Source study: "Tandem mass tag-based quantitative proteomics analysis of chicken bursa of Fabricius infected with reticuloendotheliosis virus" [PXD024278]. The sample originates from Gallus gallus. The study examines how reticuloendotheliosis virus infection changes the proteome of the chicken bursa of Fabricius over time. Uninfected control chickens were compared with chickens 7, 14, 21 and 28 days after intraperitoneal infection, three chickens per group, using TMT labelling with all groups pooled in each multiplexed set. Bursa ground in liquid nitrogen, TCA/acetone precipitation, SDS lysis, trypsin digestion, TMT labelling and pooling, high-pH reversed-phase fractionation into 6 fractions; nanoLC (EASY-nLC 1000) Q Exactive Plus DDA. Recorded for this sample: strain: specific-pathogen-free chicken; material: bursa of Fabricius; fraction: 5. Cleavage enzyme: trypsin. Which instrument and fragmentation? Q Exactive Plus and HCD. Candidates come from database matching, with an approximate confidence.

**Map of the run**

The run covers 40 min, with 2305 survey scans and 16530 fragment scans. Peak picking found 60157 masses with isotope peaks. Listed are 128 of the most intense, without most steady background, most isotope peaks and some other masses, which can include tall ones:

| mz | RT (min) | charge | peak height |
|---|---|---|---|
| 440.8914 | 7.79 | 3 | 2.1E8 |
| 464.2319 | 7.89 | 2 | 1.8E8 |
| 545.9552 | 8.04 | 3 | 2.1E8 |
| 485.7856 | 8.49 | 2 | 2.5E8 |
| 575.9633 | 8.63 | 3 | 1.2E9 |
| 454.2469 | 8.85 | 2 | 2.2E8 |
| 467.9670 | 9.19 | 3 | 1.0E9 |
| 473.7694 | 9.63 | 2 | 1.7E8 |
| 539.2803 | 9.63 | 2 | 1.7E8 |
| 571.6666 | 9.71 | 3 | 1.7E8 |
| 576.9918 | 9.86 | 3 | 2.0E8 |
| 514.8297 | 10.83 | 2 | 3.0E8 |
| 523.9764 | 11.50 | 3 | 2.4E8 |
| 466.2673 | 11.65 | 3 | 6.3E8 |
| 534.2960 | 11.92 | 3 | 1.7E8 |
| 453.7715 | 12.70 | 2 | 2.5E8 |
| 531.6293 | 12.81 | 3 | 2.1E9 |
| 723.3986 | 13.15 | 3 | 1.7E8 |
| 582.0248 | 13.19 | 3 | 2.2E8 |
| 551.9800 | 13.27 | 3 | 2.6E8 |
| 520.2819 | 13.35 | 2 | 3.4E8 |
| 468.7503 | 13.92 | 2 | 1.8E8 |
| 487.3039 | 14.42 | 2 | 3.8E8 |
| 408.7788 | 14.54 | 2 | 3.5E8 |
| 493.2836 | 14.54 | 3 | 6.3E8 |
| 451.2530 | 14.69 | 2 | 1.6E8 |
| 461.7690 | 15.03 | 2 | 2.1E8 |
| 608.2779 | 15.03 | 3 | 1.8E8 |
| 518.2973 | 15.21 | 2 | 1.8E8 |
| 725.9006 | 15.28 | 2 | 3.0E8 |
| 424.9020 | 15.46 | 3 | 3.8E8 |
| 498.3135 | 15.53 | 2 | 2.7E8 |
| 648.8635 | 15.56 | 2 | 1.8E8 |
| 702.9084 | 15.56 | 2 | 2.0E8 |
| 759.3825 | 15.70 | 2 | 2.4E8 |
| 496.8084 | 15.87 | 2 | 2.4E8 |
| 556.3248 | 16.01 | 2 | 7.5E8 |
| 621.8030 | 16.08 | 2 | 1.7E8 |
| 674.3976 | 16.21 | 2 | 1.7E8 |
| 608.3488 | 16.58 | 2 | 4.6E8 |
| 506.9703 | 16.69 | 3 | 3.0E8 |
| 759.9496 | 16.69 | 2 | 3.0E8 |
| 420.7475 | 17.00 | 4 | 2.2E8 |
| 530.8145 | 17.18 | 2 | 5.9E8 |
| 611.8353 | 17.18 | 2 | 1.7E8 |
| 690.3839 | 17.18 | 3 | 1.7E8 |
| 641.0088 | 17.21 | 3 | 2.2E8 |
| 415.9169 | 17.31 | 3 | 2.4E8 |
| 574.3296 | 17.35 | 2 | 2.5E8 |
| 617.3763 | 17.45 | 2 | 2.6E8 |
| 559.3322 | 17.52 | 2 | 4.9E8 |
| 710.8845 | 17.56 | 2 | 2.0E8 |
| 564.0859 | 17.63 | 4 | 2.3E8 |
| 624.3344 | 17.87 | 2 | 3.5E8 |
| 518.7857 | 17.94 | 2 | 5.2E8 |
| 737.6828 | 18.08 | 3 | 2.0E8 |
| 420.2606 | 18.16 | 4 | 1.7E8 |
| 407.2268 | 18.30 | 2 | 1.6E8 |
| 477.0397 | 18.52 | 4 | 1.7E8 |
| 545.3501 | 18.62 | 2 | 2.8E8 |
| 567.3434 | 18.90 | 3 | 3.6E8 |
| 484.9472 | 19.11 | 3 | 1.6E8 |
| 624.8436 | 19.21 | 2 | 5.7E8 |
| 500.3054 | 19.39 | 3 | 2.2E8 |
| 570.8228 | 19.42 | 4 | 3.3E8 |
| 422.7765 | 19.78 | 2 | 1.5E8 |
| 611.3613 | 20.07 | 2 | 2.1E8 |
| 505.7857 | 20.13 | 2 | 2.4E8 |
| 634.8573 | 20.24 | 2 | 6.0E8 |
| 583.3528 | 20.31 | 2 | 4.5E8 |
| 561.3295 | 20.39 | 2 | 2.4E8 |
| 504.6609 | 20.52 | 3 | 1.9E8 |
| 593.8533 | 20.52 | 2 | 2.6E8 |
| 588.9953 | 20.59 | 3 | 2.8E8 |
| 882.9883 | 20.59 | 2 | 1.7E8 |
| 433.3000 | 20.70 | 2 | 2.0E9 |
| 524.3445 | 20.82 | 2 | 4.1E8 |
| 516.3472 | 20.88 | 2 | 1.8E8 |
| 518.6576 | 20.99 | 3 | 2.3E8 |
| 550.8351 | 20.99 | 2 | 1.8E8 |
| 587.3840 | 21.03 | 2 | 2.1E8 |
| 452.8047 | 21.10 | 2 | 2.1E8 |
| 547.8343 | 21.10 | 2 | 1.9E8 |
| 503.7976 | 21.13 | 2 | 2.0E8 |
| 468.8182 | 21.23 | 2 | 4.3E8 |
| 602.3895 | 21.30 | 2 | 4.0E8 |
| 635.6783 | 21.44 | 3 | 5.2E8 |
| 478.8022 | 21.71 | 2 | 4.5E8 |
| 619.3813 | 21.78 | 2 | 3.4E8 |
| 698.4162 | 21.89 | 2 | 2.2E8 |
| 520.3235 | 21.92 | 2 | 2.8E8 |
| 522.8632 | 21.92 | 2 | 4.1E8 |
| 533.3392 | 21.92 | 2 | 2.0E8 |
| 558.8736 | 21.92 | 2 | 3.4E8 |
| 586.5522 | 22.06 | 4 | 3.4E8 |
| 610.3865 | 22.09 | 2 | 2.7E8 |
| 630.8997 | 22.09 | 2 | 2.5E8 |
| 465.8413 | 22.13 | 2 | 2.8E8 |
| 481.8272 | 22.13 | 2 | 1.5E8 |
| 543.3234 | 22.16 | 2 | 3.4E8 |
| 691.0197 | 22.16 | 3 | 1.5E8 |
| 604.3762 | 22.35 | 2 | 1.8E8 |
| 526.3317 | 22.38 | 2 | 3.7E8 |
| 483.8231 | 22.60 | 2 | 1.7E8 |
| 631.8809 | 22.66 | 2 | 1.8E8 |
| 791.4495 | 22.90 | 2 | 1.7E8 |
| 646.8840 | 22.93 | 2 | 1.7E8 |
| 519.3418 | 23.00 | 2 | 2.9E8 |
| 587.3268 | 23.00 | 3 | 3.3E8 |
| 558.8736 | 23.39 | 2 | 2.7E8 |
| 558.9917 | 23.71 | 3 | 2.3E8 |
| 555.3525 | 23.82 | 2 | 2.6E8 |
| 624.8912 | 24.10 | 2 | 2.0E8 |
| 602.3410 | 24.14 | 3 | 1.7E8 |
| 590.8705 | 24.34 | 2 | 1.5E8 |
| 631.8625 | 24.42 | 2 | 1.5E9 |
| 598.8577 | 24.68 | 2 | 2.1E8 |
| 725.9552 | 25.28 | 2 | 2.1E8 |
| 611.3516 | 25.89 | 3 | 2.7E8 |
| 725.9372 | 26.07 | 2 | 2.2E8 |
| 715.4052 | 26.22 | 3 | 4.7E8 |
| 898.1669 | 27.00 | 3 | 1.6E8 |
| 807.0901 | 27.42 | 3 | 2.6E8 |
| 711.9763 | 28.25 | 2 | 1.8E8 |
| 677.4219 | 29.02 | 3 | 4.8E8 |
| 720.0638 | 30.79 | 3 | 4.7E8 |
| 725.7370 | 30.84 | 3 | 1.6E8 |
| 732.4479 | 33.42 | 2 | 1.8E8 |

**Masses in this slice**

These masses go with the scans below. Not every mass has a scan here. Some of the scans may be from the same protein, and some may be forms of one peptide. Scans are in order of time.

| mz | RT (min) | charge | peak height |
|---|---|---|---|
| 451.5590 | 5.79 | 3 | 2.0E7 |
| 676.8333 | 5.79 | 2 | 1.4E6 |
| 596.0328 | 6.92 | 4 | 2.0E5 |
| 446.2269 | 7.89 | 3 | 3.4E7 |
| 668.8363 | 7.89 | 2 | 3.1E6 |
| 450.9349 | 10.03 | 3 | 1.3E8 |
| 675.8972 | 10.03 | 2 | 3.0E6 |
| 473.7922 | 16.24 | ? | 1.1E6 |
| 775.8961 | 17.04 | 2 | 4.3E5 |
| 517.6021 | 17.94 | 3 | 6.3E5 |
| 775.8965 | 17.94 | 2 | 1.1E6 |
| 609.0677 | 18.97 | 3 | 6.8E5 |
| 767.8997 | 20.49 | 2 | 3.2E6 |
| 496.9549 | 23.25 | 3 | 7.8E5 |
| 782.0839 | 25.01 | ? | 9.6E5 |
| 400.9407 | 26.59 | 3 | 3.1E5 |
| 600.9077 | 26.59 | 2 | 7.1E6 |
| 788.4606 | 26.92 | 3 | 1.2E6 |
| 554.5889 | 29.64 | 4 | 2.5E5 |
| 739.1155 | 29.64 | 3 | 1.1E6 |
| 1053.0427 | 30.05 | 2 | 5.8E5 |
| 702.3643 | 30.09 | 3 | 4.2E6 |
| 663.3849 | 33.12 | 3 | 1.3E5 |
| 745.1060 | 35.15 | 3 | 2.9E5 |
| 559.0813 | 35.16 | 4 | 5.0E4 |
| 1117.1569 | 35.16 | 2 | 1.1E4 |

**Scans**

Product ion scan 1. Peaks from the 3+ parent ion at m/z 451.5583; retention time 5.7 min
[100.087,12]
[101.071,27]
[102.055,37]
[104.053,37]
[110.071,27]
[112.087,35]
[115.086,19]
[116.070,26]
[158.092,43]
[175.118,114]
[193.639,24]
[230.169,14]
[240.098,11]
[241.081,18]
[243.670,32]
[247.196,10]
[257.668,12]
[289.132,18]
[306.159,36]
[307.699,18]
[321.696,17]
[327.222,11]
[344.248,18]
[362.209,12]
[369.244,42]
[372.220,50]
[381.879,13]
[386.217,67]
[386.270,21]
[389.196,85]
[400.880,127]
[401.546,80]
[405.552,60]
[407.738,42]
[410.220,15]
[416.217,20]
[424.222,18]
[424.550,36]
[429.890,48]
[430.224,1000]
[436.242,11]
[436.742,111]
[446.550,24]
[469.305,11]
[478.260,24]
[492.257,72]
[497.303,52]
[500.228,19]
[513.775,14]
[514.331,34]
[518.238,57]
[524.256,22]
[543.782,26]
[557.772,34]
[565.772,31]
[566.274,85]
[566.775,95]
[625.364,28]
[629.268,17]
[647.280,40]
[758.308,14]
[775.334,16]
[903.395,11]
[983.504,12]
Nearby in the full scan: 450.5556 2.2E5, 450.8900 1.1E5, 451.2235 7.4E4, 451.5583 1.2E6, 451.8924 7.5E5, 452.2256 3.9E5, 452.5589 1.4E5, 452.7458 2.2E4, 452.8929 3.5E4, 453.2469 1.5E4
Proposed peptide: [TMT6plex]-RQQEEM[Oxidation]MR
Estimated probability: 0.99
Lower-ranked matches: none
Protein: Non-POU domain-containing octamer-binding protein (NONO, A0A8V0YZ19)
Marked peaks:
mz,ion
101.071,Imm-Q
102.055,Imm-E
104.053,Imm-M
112.087,Imm-R-NH3
158.092,y1-NH3
175.118,y1
193.639,b1(2+)
230.169,cleaved tag
257.668,b2(2+)
289.132,y2-NH3
306.159,y2
321.696,b3(2+)
386.217,b4(2+)
386.270,b1
389.196,y3-CH4SO
430.224,parent-CH4SO(3+)
497.303,b2-NH3
514.331,b2
518.238,y4-CH4SO
524.256,b6(2+)
625.364,b3-NH3
647.280,y5-CH4SO
775.334,y6-CH4SO
903.395,y7-CH4SO
983.504,b6-CH4SO

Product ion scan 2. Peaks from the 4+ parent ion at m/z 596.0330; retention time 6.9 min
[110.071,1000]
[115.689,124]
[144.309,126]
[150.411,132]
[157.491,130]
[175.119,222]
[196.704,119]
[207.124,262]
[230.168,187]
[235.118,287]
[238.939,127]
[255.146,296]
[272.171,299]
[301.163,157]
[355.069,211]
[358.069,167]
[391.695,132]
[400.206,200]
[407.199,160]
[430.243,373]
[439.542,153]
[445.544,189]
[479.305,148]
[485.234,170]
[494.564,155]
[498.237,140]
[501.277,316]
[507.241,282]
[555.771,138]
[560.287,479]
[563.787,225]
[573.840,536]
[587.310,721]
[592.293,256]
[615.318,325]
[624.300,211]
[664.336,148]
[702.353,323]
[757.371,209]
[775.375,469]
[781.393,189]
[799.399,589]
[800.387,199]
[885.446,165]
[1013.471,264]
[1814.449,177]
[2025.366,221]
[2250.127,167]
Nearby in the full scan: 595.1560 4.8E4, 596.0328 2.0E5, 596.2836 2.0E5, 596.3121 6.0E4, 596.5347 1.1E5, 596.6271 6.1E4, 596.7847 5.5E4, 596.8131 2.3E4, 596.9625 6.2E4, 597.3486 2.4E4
Proposed peptide: [TMT6plex]-SQDSQHTPHSM[Oxidation]TPSNASAPR
Estimated probability: 0.99
Lower-ranked matches: none
Protein: B-cell CLL/lymphoma 9 protein (BCL9, A0A1D5PQ44)
Marked peaks:
mz,ion
110.071,Imm-H
175.119,y1
207.124,internal-PH-CO
230.168,cleaved tag
235.118,internal-PH
255.146,y2-NH3
272.171,y2
391.695,y8-NH3(2+)
400.206,y8(2+)
430.243,y4
445.544,b10(3+)
494.564,b11(3+)
498.237,b7-H2O(2+)
501.277,y5
507.241,b7(2+)
555.771,b8(2+)
560.287,b3
615.318,y6
624.300,b9(2+)
702.353,y7
757.371,b5-H2O
775.375,b5
781.393,y8-H2O
799.399,y8
1013.471,b7

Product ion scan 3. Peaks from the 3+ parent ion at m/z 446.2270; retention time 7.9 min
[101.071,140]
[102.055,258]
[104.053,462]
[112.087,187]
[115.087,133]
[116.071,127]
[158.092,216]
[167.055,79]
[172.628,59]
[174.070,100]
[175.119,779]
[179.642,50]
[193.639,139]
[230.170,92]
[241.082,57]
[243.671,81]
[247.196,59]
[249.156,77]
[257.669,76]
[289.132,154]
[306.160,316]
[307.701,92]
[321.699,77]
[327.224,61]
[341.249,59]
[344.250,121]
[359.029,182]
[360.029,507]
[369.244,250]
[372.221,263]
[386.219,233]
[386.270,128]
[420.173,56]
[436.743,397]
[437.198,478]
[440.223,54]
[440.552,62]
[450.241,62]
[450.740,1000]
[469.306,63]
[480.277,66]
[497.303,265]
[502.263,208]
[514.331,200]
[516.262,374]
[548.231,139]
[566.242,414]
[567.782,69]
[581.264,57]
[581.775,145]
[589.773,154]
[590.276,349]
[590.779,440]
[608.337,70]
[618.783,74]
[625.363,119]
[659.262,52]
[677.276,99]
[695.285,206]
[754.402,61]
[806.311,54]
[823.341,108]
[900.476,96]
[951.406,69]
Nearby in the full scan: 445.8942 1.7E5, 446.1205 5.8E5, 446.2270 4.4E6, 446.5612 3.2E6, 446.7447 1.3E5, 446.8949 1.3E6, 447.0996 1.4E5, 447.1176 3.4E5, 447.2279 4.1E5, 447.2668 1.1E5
Compared with scan 1, the neutral mass is about 15.99 Da lighter. Shared peaks include scan 1's b1, b1(2+), b2, b2(2+), b3(2+), b4(2+), y1 and y2. Moved by the same mass, divided by the ion's charge: that scan's b6(2+) to 516.262.
Proposed peptide: [TMT6plex]-RQQEEMMR
Estimated probability: 0.99
Lower-ranked matches: none
Protein: Non-POU domain-containing octamer-binding protein (NONO, A0A8V0YZ19)
Marked peaks:
mz,ion
101.071,Imm-Q
102.055,Imm-E
104.053,Imm-M
112.087,Imm-R-NH3
158.092,y1-NH3
175.119,y1
193.639,b1(2+)
230.170,cleaved tag
249.156,b2-NH3(2+)
257.669,b2(2+)
289.132,y2-NH3
306.160,y2
321.699,b3(2+)
386.219,b4(2+)
386.270,b1
420.173,y3-NH3
437.198,y3
440.223,parent-H2O(3+)
440.552,parent-NH3(3+)
450.740,b5(2+)
497.303,b2-NH3
514.331,b2
516.262,b6(2+)
548.231,y4-H2O
566.242,y4
581.775,b7(2+)
625.363,b3-NH3
677.276,y5-H2O
695.285,y5
754.402,b4-NH3
806.311,y6-NH3
823.341,y6
900.476,b5
951.406,y7

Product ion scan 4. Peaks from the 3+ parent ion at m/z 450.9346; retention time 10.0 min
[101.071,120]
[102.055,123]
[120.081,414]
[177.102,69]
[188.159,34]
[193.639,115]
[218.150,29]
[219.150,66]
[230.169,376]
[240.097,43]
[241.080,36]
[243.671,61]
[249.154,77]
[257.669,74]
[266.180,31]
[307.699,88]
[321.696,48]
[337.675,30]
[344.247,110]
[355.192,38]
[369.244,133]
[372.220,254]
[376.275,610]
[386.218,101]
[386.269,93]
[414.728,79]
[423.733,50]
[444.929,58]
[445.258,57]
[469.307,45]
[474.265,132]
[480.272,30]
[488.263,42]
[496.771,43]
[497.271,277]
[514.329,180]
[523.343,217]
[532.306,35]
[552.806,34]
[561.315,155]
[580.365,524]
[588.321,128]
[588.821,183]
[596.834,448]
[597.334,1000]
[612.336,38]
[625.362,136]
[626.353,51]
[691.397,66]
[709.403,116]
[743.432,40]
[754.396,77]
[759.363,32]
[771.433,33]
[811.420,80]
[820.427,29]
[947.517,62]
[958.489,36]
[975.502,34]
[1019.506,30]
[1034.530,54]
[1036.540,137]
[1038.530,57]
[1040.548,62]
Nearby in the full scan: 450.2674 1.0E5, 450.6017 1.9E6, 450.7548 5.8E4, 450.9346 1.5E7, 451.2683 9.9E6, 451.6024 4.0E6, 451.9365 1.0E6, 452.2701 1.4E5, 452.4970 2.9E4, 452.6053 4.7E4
Proposed peptide: [TMT6plex]-RQQEGFK[TMT6plex]
Estimated probability: 0.99
Lower-ranked matches: none
Protein: Non-POU domain-containing octamer-binding protein (NONO, A0A8V0YZ19)
Marked peaks:
mz,ion
101.071,Imm-Q
102.055,Imm-E
120.081,Imm-F
193.639,b1(2+)
230.169,cleaved tag
249.154,b2-NH3(2+)
257.669,b2(2+)
321.696,b3(2+)
376.275,y1
386.218,b4(2+)
386.269,b1
414.728,b5(2+)
444.929,parent-H2O(3+)
445.258,parent-NH3(3+)
474.265,y6-H2O(2+)
488.263,b6(2+)
514.329,b2
523.343,y2
580.365,y3
625.362,b3-NH3
691.397,y4-H2O
709.403,y4
743.432,a4
754.396,b4-NH3
771.433,b4
811.420,b5-NH3
947.517,y6-H2O
958.489,b6-NH3

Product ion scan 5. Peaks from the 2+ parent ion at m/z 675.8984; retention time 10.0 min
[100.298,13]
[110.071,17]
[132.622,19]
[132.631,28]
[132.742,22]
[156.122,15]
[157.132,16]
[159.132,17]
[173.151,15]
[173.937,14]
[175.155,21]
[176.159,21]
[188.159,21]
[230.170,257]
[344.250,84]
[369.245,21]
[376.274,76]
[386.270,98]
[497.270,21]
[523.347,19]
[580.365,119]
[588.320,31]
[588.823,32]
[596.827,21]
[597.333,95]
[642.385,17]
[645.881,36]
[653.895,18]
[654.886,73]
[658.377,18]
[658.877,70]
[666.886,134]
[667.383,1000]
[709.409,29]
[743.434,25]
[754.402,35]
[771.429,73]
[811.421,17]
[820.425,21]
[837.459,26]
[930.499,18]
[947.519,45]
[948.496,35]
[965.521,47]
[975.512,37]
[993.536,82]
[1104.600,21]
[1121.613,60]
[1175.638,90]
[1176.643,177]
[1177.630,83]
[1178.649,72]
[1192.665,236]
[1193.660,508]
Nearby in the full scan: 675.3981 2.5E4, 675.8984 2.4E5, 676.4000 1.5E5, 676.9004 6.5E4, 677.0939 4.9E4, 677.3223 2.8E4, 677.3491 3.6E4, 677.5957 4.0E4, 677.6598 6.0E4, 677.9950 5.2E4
Same neutral mass as scan 4, in a different charge state and at about the same time. Shared peaks include scan 4's b1, b4, y1, y2, y3 and y4.
Proposed peptide: [TMT6plex]-RQQEGFK[TMT6plex]
Estimated probability: 0.99
Lower-ranked matches: none
Protein: Non-POU domain-containing octamer-binding protein (NONO, A0A8V0YZ19)
Marked peaks:
mz,ion
230.170,cleaved tag
376.274,y1
386.270,b1
523.347,y2
580.365,y3
642.385,b3
666.886,parent-H2O(2+)
667.383,parent-NH3(2+)
709.409,y4
743.434,a4
754.402,b4-NH3
771.429,b4
811.421,b5-NH3
820.425,y5-NH3
837.459,y5
947.519,y6-H2O
948.496,y6-NH3
965.521,y6
975.512,b6

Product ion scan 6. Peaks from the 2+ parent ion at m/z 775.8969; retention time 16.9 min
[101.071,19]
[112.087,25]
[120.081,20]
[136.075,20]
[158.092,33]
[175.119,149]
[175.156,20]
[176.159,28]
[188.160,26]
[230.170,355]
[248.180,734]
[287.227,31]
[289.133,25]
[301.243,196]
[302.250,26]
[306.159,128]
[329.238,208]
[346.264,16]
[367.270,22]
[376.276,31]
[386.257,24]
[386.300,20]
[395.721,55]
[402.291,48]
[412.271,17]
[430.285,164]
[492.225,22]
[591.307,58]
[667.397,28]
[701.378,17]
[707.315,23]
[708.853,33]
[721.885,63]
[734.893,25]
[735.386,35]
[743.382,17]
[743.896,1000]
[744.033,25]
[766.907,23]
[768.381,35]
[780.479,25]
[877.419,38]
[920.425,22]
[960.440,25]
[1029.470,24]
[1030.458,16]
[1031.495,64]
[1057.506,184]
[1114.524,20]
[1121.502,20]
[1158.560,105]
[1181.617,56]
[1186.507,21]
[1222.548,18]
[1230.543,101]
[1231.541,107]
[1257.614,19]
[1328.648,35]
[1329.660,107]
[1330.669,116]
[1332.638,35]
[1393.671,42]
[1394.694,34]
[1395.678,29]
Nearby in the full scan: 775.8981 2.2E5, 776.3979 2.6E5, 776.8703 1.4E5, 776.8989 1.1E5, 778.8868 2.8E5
Proposed peptide: [TMT6plex]-VTPM[Oxidation]GLQSGEMR
Estimated probability: 0.99
Lower-ranked matches: none
Protein: Mitochondrial amidoxime reducing component 1 (MTARC1, F1NXH1)
Marked peaks:
mz,ion
101.071,Imm-Q
112.087,Imm-R-NH3
158.092,y1-NH3
175.119,y1
230.170,cleaved tag
289.133,y2-NH3
301.243,a1
306.159,y2
329.238,b1
402.291,a2
412.271,b2-H2O
430.285,b2
492.225,y4
667.397,b5-CH4SO
707.315,y6
743.896,parent-CH4SO(2+)
780.479,b6-CH4SO
877.419,y8
1057.506,y10-CH4SO
1121.502,y10
1158.560,y11-CH4SO
1222.548,y11

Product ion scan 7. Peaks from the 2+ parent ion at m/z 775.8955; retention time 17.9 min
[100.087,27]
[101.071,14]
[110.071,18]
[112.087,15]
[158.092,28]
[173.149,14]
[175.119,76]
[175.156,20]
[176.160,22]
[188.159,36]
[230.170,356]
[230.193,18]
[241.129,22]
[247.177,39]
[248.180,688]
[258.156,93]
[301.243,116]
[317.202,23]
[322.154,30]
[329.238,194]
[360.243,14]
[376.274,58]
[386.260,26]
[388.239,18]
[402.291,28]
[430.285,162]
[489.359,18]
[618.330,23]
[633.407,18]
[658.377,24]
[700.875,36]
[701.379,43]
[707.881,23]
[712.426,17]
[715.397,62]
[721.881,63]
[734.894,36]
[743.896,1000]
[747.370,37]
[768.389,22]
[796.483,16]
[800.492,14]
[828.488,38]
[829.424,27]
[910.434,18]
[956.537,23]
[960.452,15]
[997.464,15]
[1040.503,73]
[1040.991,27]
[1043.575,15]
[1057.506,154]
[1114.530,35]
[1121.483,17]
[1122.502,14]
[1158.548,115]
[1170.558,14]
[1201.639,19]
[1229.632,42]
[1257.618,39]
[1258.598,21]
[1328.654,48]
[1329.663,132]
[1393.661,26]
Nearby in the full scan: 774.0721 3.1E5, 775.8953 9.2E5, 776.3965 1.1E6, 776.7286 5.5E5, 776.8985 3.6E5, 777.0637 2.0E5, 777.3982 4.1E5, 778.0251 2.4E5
The same precursor as scan 6. A modification may sit on another residue here, which would move the fragments between the two sites. The peaks in common include that scan's b1, b2 and y1.
Proposed peptide: [TMT6plex]-VTPMGLQSGEM[Oxidation]R
Estimated probability: 0.99
Lower-ranked matches: none
Protein: Mitochondrial amidoxime reducing component 1 (MTARC1, F1NXH1)
Marked peaks:
mz,ion
101.071,Imm-Q
112.087,Imm-R-NH3
158.092,y1-NH3
175.119,y1
230.170,cleaved tag
258.156,y2-CH4SO
301.243,a1
322.154,y2
329.238,b1
402.291,a2
430.285,b2
658.377,b4
715.397,b5
743.896,parent-CH4SO(2+)
800.492,a6
828.488,b6
956.537,b7
960.452,y9-CH4SO
1043.575,b8
1057.506,y10-CH4SO
1158.548,y11-CH4SO
1201.639,a10
1229.632,b10

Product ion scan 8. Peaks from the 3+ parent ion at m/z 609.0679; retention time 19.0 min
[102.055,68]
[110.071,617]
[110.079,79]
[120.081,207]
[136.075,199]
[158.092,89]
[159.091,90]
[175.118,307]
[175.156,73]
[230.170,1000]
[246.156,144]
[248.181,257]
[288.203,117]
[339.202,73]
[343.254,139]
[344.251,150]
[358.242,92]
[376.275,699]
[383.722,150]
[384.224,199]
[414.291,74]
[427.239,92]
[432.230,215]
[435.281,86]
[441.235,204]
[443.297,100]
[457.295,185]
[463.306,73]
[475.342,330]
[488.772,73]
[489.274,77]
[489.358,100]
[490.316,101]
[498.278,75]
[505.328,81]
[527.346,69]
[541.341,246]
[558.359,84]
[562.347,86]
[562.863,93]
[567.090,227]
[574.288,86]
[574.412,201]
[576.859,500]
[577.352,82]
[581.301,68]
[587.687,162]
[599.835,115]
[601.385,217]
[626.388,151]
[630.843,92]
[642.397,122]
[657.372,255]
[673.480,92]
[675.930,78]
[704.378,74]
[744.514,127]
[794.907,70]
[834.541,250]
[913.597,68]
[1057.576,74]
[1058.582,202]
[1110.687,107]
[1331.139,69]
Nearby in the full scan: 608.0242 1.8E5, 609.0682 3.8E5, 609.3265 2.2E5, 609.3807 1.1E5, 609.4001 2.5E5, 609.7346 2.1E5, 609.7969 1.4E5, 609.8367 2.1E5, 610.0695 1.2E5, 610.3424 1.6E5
Proposed peptide: [TMT6plex]-QK[TMT6plex]PTPAAVVVK[TMT6plex]
Estimated probability: 0.99
Lower-ranked matches: none
Protein: Gse1 coiled-coil protein (GSE1, A0A8V0XWG7)
Marked peaks:
mz,ion
230.170,cleaved tag
339.202,internal-PAAV
358.242,b2(2+)
376.275,y1
457.295,b4(2+)
475.342,y2
541.341,b6(2+)
574.412,y3
576.859,b7(2+)
626.388,b8(2+)
673.480,y4
675.930,b9(2+)
744.514,y5
913.597,b4

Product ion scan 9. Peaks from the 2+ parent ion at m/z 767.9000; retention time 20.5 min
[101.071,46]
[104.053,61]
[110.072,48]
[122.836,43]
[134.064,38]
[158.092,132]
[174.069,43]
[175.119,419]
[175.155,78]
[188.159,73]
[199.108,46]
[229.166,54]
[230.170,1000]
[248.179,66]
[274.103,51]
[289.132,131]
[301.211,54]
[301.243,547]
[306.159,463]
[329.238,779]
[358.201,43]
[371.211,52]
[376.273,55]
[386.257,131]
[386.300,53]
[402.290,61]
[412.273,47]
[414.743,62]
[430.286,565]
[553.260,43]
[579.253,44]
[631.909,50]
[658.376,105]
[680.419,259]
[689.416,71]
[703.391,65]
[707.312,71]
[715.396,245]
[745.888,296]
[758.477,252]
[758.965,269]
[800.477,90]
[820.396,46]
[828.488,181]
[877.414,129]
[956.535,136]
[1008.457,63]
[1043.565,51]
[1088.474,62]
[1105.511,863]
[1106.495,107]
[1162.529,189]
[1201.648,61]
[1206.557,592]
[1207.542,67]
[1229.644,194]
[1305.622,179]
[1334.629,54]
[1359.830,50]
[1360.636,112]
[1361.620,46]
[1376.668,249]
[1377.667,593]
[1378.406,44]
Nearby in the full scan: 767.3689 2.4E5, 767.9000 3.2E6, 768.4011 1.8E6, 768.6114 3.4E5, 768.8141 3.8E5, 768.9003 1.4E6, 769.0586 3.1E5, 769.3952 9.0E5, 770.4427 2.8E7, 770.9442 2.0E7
Against scan 7, this peptide measures about 15.99 Da lighter. Shared peaks include scan 7's b2, b4, b5, b6, b7, b8, b10 and y1. Shifted by that mass: scan 7's y2 to 306.159.
Proposed peptide: [TMT6plex]-VTPMGLQSGEMR
Estimated probability: 0.99
Lower-ranked matches: none
Protein: Mitochondrial amidoxime reducing component 1 (MTARC1, F1NXH1)
Marked peaks:
mz,ion
101.071,Imm-Q
104.053,Imm-M
158.092,y1-NH3
175.119,y1
199.108,internal-TP
230.170,cleaved tag
274.103,internal-SGE
289.132,y2-NH3
301.243,a1
306.159,y2
329.238,b1
402.290,a2
412.273,b2-H2O
430.286,b2
553.260,y10(2+)
579.253,y5
658.376,b4
707.312,y6
715.396,b5
820.396,y7
828.488,b6
877.414,y8
956.535,b7
1008.457,y9
1043.565,b8
1088.474,y10-NH3
1105.511,y10
1201.648,a10
1206.557,y11
1229.644,b10

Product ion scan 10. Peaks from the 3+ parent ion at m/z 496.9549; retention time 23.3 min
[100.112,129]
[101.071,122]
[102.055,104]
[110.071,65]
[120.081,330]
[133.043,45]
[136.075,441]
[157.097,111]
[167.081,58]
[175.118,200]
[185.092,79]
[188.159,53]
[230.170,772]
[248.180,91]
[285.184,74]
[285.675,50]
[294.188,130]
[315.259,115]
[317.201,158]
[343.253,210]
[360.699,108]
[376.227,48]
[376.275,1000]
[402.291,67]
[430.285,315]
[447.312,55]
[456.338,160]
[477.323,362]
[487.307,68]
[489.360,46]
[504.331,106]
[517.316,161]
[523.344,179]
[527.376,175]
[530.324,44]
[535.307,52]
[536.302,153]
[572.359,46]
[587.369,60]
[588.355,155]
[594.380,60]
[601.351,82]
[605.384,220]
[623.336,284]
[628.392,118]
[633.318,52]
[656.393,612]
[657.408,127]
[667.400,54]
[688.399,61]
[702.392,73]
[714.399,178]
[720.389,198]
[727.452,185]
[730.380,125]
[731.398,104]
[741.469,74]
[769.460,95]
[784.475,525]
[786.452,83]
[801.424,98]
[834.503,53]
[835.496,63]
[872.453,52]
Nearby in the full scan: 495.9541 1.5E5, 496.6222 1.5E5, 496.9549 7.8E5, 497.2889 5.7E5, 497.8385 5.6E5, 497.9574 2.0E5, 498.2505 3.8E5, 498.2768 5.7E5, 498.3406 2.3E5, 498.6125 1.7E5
Proposed peptide: [TMT6plex]-SLPELPSC[Carbamidomethyl]K[TMT6plex]
Estimated probability: 0.95
Lower-ranked matches: none
Protein: Leucine-rich repeat-containing protein 40 (LRRC40, Q5ZLN0)
Marked peaks:
mz,ion
102.055,Imm-E
133.043,Imm-C(cam)
230.170,cleaved tag
317.201,b1
360.699,y4(2+)
376.275,y1
402.291,a2
430.285,b2
536.302,y2
623.336,y3
720.389,y4
741.469,a5
769.460,b5

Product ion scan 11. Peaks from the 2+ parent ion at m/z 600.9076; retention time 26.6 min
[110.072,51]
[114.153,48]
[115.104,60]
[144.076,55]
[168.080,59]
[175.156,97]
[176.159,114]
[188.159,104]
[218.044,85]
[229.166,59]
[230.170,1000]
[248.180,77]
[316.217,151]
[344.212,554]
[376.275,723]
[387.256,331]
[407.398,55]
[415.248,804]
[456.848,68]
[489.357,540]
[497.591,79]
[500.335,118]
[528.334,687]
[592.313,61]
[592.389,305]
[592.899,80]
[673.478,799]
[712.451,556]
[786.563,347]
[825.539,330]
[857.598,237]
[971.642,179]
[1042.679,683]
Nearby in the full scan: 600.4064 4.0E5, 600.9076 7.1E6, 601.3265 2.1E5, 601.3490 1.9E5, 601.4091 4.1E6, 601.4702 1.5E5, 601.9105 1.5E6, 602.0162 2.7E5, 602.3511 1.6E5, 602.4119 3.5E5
Proposed peptide: [TMT6plex]-NAIALLK[TMT6plex]
Estimated probability: 0.98
Lower-ranked matches: none
Protein: Glutaredoxin-1 (GLRX, A0A8V0YB63)
Marked peaks:
mz,ion
230.170,cleaved tag
316.217,a1
344.212,b1
376.275,y1
387.256,a2
415.248,b2
489.357,y2
500.335,a3
528.334,b3
592.389,parent-NH3(2+)
673.478,y4
712.451,b5
786.563,y5
825.539,b6
857.598,y6

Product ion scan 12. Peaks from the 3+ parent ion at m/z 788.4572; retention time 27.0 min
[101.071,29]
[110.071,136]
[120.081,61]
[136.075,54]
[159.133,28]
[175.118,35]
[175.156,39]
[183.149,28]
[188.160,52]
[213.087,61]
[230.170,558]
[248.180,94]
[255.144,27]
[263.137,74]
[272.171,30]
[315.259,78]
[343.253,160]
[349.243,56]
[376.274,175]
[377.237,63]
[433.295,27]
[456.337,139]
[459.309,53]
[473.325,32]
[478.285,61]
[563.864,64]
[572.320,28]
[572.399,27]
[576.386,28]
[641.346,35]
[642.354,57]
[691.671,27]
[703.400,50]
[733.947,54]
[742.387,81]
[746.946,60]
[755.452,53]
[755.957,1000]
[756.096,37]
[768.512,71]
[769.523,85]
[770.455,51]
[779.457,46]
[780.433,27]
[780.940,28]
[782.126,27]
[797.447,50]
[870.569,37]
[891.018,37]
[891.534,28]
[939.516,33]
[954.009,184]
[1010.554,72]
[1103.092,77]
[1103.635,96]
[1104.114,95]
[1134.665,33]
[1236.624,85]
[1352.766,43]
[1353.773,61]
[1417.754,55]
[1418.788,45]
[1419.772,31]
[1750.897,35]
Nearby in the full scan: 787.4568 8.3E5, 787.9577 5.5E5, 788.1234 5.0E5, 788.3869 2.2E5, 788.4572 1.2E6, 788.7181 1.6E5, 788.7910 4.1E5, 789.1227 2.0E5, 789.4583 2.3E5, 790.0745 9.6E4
Proposed peptide: [TMT6plex]-IIPSEK[TMT6plex]PSQTLQYFPR at M+1
Estimated probability: 0.99
Lower-ranked matches: none
Protein: B-cell CLL/lymphoma 9 protein (BCL9, A0A1D5PQ44)
Marked peaks:
mz,ion
101.071,Imm-Q
120.081,Imm-F
136.075,Imm-Y
175.118,y1
230.170,cleaved tag
255.144,y2-NH3
272.171,y2
315.259,a1
343.253,b1
456.337,b2
563.864,b6(2+)
770.455,b10(2+)
797.447,y11(2+)
954.009,y14(2+)
1010.554,y15(2+)
1236.624,y10

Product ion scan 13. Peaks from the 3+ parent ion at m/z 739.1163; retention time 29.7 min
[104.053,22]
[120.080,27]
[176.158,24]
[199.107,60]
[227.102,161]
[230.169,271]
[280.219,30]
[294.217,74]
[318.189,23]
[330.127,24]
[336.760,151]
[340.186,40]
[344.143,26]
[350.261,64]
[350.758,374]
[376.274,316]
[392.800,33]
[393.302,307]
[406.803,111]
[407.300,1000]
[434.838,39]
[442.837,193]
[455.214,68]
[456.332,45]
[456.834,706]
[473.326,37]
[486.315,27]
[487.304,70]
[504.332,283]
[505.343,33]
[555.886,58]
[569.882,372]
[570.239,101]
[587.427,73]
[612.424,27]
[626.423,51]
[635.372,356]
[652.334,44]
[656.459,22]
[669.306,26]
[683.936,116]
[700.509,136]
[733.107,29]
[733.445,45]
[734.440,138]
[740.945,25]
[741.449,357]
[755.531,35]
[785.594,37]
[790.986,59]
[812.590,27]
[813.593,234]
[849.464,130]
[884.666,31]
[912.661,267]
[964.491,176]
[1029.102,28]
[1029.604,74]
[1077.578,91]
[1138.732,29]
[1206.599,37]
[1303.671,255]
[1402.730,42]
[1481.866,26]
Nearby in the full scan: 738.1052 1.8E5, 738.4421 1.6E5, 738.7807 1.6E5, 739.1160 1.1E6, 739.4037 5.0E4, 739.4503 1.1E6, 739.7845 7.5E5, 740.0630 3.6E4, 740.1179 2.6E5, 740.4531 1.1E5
Proposed peptide: [TMT6plex]-K[TMT6plex]LIVPEIDDVMQK[TMT6plex]
Estimated probability: 0.99
Lower-ranked matches: none
Protein: UTP20 small subunit processome component (UTP20, A0A8V0YC22)
Marked peaks:
mz,ion
104.053,Imm-M
199.107,internal-PE-CO
227.102,internal-PE
230.169,cleaved tag
294.217,b1(2+)
318.189,y3(2+)
330.127,internal-DDV
340.186,internal-PEI
344.143,internal-IDD
350.758,b2(2+)
376.274,y1
407.300,b3(2+)
455.214,internal-PEID
456.834,b4(2+)
487.304,y2-NH3
504.332,y2
569.882,b6(2+)
570.239,internal-PEIDD
587.427,b1
626.423,b7(2+)
635.372,y3
652.334,y9(2+)
669.306,internal-PEIDDV
683.936,b8(2+)
700.509,b2
733.107,parent-H2O(3+)
733.445,parent-H2O(3+) isotope
734.440,y4
741.449,b9(2+)
785.594,a3
790.986,b10(2+)
813.593,b3
849.464,y5
884.666,a4
912.661,b4
964.491,y6
1077.578,y7
1303.671,y9
1402.730,y10

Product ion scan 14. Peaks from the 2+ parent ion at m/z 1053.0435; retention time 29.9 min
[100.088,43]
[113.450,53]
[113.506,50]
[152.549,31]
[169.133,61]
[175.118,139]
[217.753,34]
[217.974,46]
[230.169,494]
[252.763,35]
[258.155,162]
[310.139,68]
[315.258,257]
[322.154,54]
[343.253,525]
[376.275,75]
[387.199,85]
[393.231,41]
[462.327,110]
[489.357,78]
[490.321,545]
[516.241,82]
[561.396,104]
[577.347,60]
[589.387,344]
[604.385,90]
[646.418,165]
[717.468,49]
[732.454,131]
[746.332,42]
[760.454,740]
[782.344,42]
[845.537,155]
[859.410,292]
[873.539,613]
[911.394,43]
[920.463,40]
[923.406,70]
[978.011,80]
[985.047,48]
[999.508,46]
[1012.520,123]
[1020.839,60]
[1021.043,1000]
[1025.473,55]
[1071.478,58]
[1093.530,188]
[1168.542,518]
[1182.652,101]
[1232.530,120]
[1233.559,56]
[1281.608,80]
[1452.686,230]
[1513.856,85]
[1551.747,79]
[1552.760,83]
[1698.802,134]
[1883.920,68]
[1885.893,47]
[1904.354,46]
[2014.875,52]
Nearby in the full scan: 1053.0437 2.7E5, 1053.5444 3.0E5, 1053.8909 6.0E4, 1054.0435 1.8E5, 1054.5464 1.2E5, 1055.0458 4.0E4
Proposed peptide: [TMT6plex]-LFVGNLPPDITEEEM[Oxidation]R
Estimated probability: 0.99
Lower-ranked matches: none
Protein: Non-POU domain-containing octamer-binding protein (NONO, A0A8V0YZ19)
Marked peaks:
mz,ion
175.118,y1
230.169,cleaved tag
258.155,y2-CH4SO
310.139,internal-PPD
315.258,a1
322.154,y2
343.253,b1
387.199,y3-CH4SO
462.327,a2
490.321,b2
516.241,y4-CH4SO
561.396,a3
589.387,b3
646.418,b4
732.454,a5
746.332,y6-CH4SO
760.454,b5
845.537,a6
859.410,y7-CH4SO
873.539,b6
923.406,y7
1021.043,parent-CH4SO(2+)
1168.542,y10-CH4SO
1182.652,b9
1232.530,y10
1452.686,y13-CH4SO

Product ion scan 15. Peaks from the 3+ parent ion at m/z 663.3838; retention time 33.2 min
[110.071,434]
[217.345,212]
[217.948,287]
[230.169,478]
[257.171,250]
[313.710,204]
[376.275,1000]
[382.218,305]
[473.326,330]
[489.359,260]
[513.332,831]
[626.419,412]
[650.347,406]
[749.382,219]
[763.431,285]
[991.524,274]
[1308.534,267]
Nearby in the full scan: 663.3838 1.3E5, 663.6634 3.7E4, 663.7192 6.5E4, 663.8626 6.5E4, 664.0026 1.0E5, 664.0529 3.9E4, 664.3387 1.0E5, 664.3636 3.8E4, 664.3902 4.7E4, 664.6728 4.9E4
Proposed peptide: [TMT6plex]-FLC[Carbamidomethyl]LLDGSNILHK[TMT6plex]
Estimated probability: 0.90
Lower-ranked matches: none
Protein: tRNA (guanosine(18)-2'-O)-methyltransferase TARBP1 (TARBP1, A0A8V0XZY1)
Marked peaks:
mz,ion
110.071,Imm-H
230.169,cleaved tag
257.171,y2(2+)
313.710,y3(2+)
376.275,y1
513.332,y2
626.419,y3
650.347,b3
763.431,b4
991.524,b6

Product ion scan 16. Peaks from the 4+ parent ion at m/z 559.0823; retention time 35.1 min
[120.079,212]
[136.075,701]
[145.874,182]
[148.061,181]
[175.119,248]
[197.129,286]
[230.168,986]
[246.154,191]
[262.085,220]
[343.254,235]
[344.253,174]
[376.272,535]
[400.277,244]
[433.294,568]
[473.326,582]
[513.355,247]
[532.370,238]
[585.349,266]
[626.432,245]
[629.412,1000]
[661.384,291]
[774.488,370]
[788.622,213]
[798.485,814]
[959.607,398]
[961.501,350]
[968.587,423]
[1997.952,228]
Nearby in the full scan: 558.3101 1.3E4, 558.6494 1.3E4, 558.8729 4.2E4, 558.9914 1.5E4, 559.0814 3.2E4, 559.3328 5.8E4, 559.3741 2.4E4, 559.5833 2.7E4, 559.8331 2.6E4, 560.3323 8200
Proposed peptide: [TMT6plex]-ILGLGDLGVYGM[Oxidation]GIPVGK[TMT6plex]
Estimated probability: 0.99
Lower-ranked matches: none
Protein: Malic enzyme (LOC121108229, A0A8V0YCT5)
Marked peaks:
mz,ion
136.075,Imm-Y
230.168,cleaved tag
262.085,internal-GM[Oxidation]G
343.254,b1
376.272,y1
433.294,y2
513.355,b3
626.432,b4
629.412,y4
798.485,b6
968.587,b8

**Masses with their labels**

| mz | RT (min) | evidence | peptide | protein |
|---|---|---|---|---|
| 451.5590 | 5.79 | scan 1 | [TMT6plex]-RQQEEM[Oxidation]MR | NONO |
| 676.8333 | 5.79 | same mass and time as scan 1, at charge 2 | [TMT6plex]-RQQEEM[Oxidation]MR | NONO |
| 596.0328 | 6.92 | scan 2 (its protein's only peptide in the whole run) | [TMT6plex]-SQDSQHTPHSM[Oxidation]TPSNASAPR | BCL9 (rests on one peptide) |
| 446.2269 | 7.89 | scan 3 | [TMT6plex]-RQQEEMMR | NONO |
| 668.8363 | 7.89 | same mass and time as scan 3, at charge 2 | [TMT6plex]-RQQEEMMR | NONO |
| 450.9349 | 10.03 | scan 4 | [TMT6plex]-RQQEGFK[TMT6plex] | NONO |
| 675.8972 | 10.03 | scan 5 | [TMT6plex]-RQQEGFK[TMT6plex] | NONO |
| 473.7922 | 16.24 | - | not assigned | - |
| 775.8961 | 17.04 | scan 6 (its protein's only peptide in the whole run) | [TMT6plex]-VTPM[Oxidation]GLQSGEMR | MTARC1 (rests on one peptide) |
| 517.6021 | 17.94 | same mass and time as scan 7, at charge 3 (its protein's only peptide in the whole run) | [TMT6plex]-VTPMGLQSGEM[Oxidation]R | MTARC1 (rests on one peptide) |
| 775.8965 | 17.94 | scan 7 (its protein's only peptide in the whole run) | [TMT6plex]-VTPMGLQSGEM[Oxidation]R | MTARC1 (rests on one peptide) |
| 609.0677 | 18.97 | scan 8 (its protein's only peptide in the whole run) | [TMT6plex]-QK[TMT6plex]PTPAAVVVK[TMT6plex] | GSE1 (rests on one peptide) |
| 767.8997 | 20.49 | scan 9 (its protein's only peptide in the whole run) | [TMT6plex]-VTPMGLQSGEMR | MTARC1 (rests on one peptide) |
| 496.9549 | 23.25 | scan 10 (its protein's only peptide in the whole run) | [TMT6plex]-SLPELPSC[Carbamidomethyl]K[TMT6plex] | LRRC40 (rests on one peptide) |
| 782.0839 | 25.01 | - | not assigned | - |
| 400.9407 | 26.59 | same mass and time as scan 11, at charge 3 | [TMT6plex]-NAIALLK[TMT6plex] | GLRX |
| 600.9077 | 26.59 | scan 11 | [TMT6plex]-NAIALLK[TMT6plex] | GLRX |
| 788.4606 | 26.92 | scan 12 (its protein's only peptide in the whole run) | [TMT6plex]-IIPSEK[TMT6plex]PSQTLQYFPR at M+1 | BCL9 (rests on one peptide) |
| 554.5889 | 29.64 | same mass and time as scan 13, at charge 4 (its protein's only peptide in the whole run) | [TMT6plex]-K[TMT6plex]LIVPEIDDVMQK[TMT6plex] | UTP20 (rests on one peptide) |
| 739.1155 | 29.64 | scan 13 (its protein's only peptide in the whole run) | [TMT6plex]-K[TMT6plex]LIVPEIDDVMQK[TMT6plex] | UTP20 (rests on one peptide) |
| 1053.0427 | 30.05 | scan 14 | [TMT6plex]-LFVGNLPPDITEEEM[Oxidation]R | NONO |
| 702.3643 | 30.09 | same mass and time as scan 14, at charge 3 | [TMT6plex]-LFVGNLPPDITEEEM[Oxidation]R | NONO |
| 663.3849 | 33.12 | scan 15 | [TMT6plex]-FLC[Carbamidomethyl]LLDGSNILHK[TMT6plex] | TARBP1 |
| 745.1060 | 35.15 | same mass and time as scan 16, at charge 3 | [TMT6plex]-ILGLGDLGVYGM[Oxidation]GIPVGK[TMT6plex] | Malic enzyme (A0A8V0YCT5) |
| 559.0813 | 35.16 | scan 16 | [TMT6plex]-ILGLGDLGVYGM[Oxidation]GIPVGK[TMT6plex] | Malic enzyme (A0A8V0YCT5) |
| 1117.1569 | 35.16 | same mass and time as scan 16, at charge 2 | [TMT6plex]-ILGLGDLGVYGM[Oxidation]GIPVGK[TMT6plex] | Malic enzyme (A0A8V0YCT5) |

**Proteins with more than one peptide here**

- Scans 1, 3, 4, 5 and 14: 3 peptides of Non-POU domain-containing octamer-binding protein (NONO, A0A8V0YZ19). These scans cover residues 117-132 and 398-412 of its 514 residues.
- Scans 2 and 12: 2 peptides of B-cell CLL/lymphoma 9 protein (BCL9, A0A1D5PQ44). These scans cover residues 133-152 and 1235-1250 of its 1422 residues.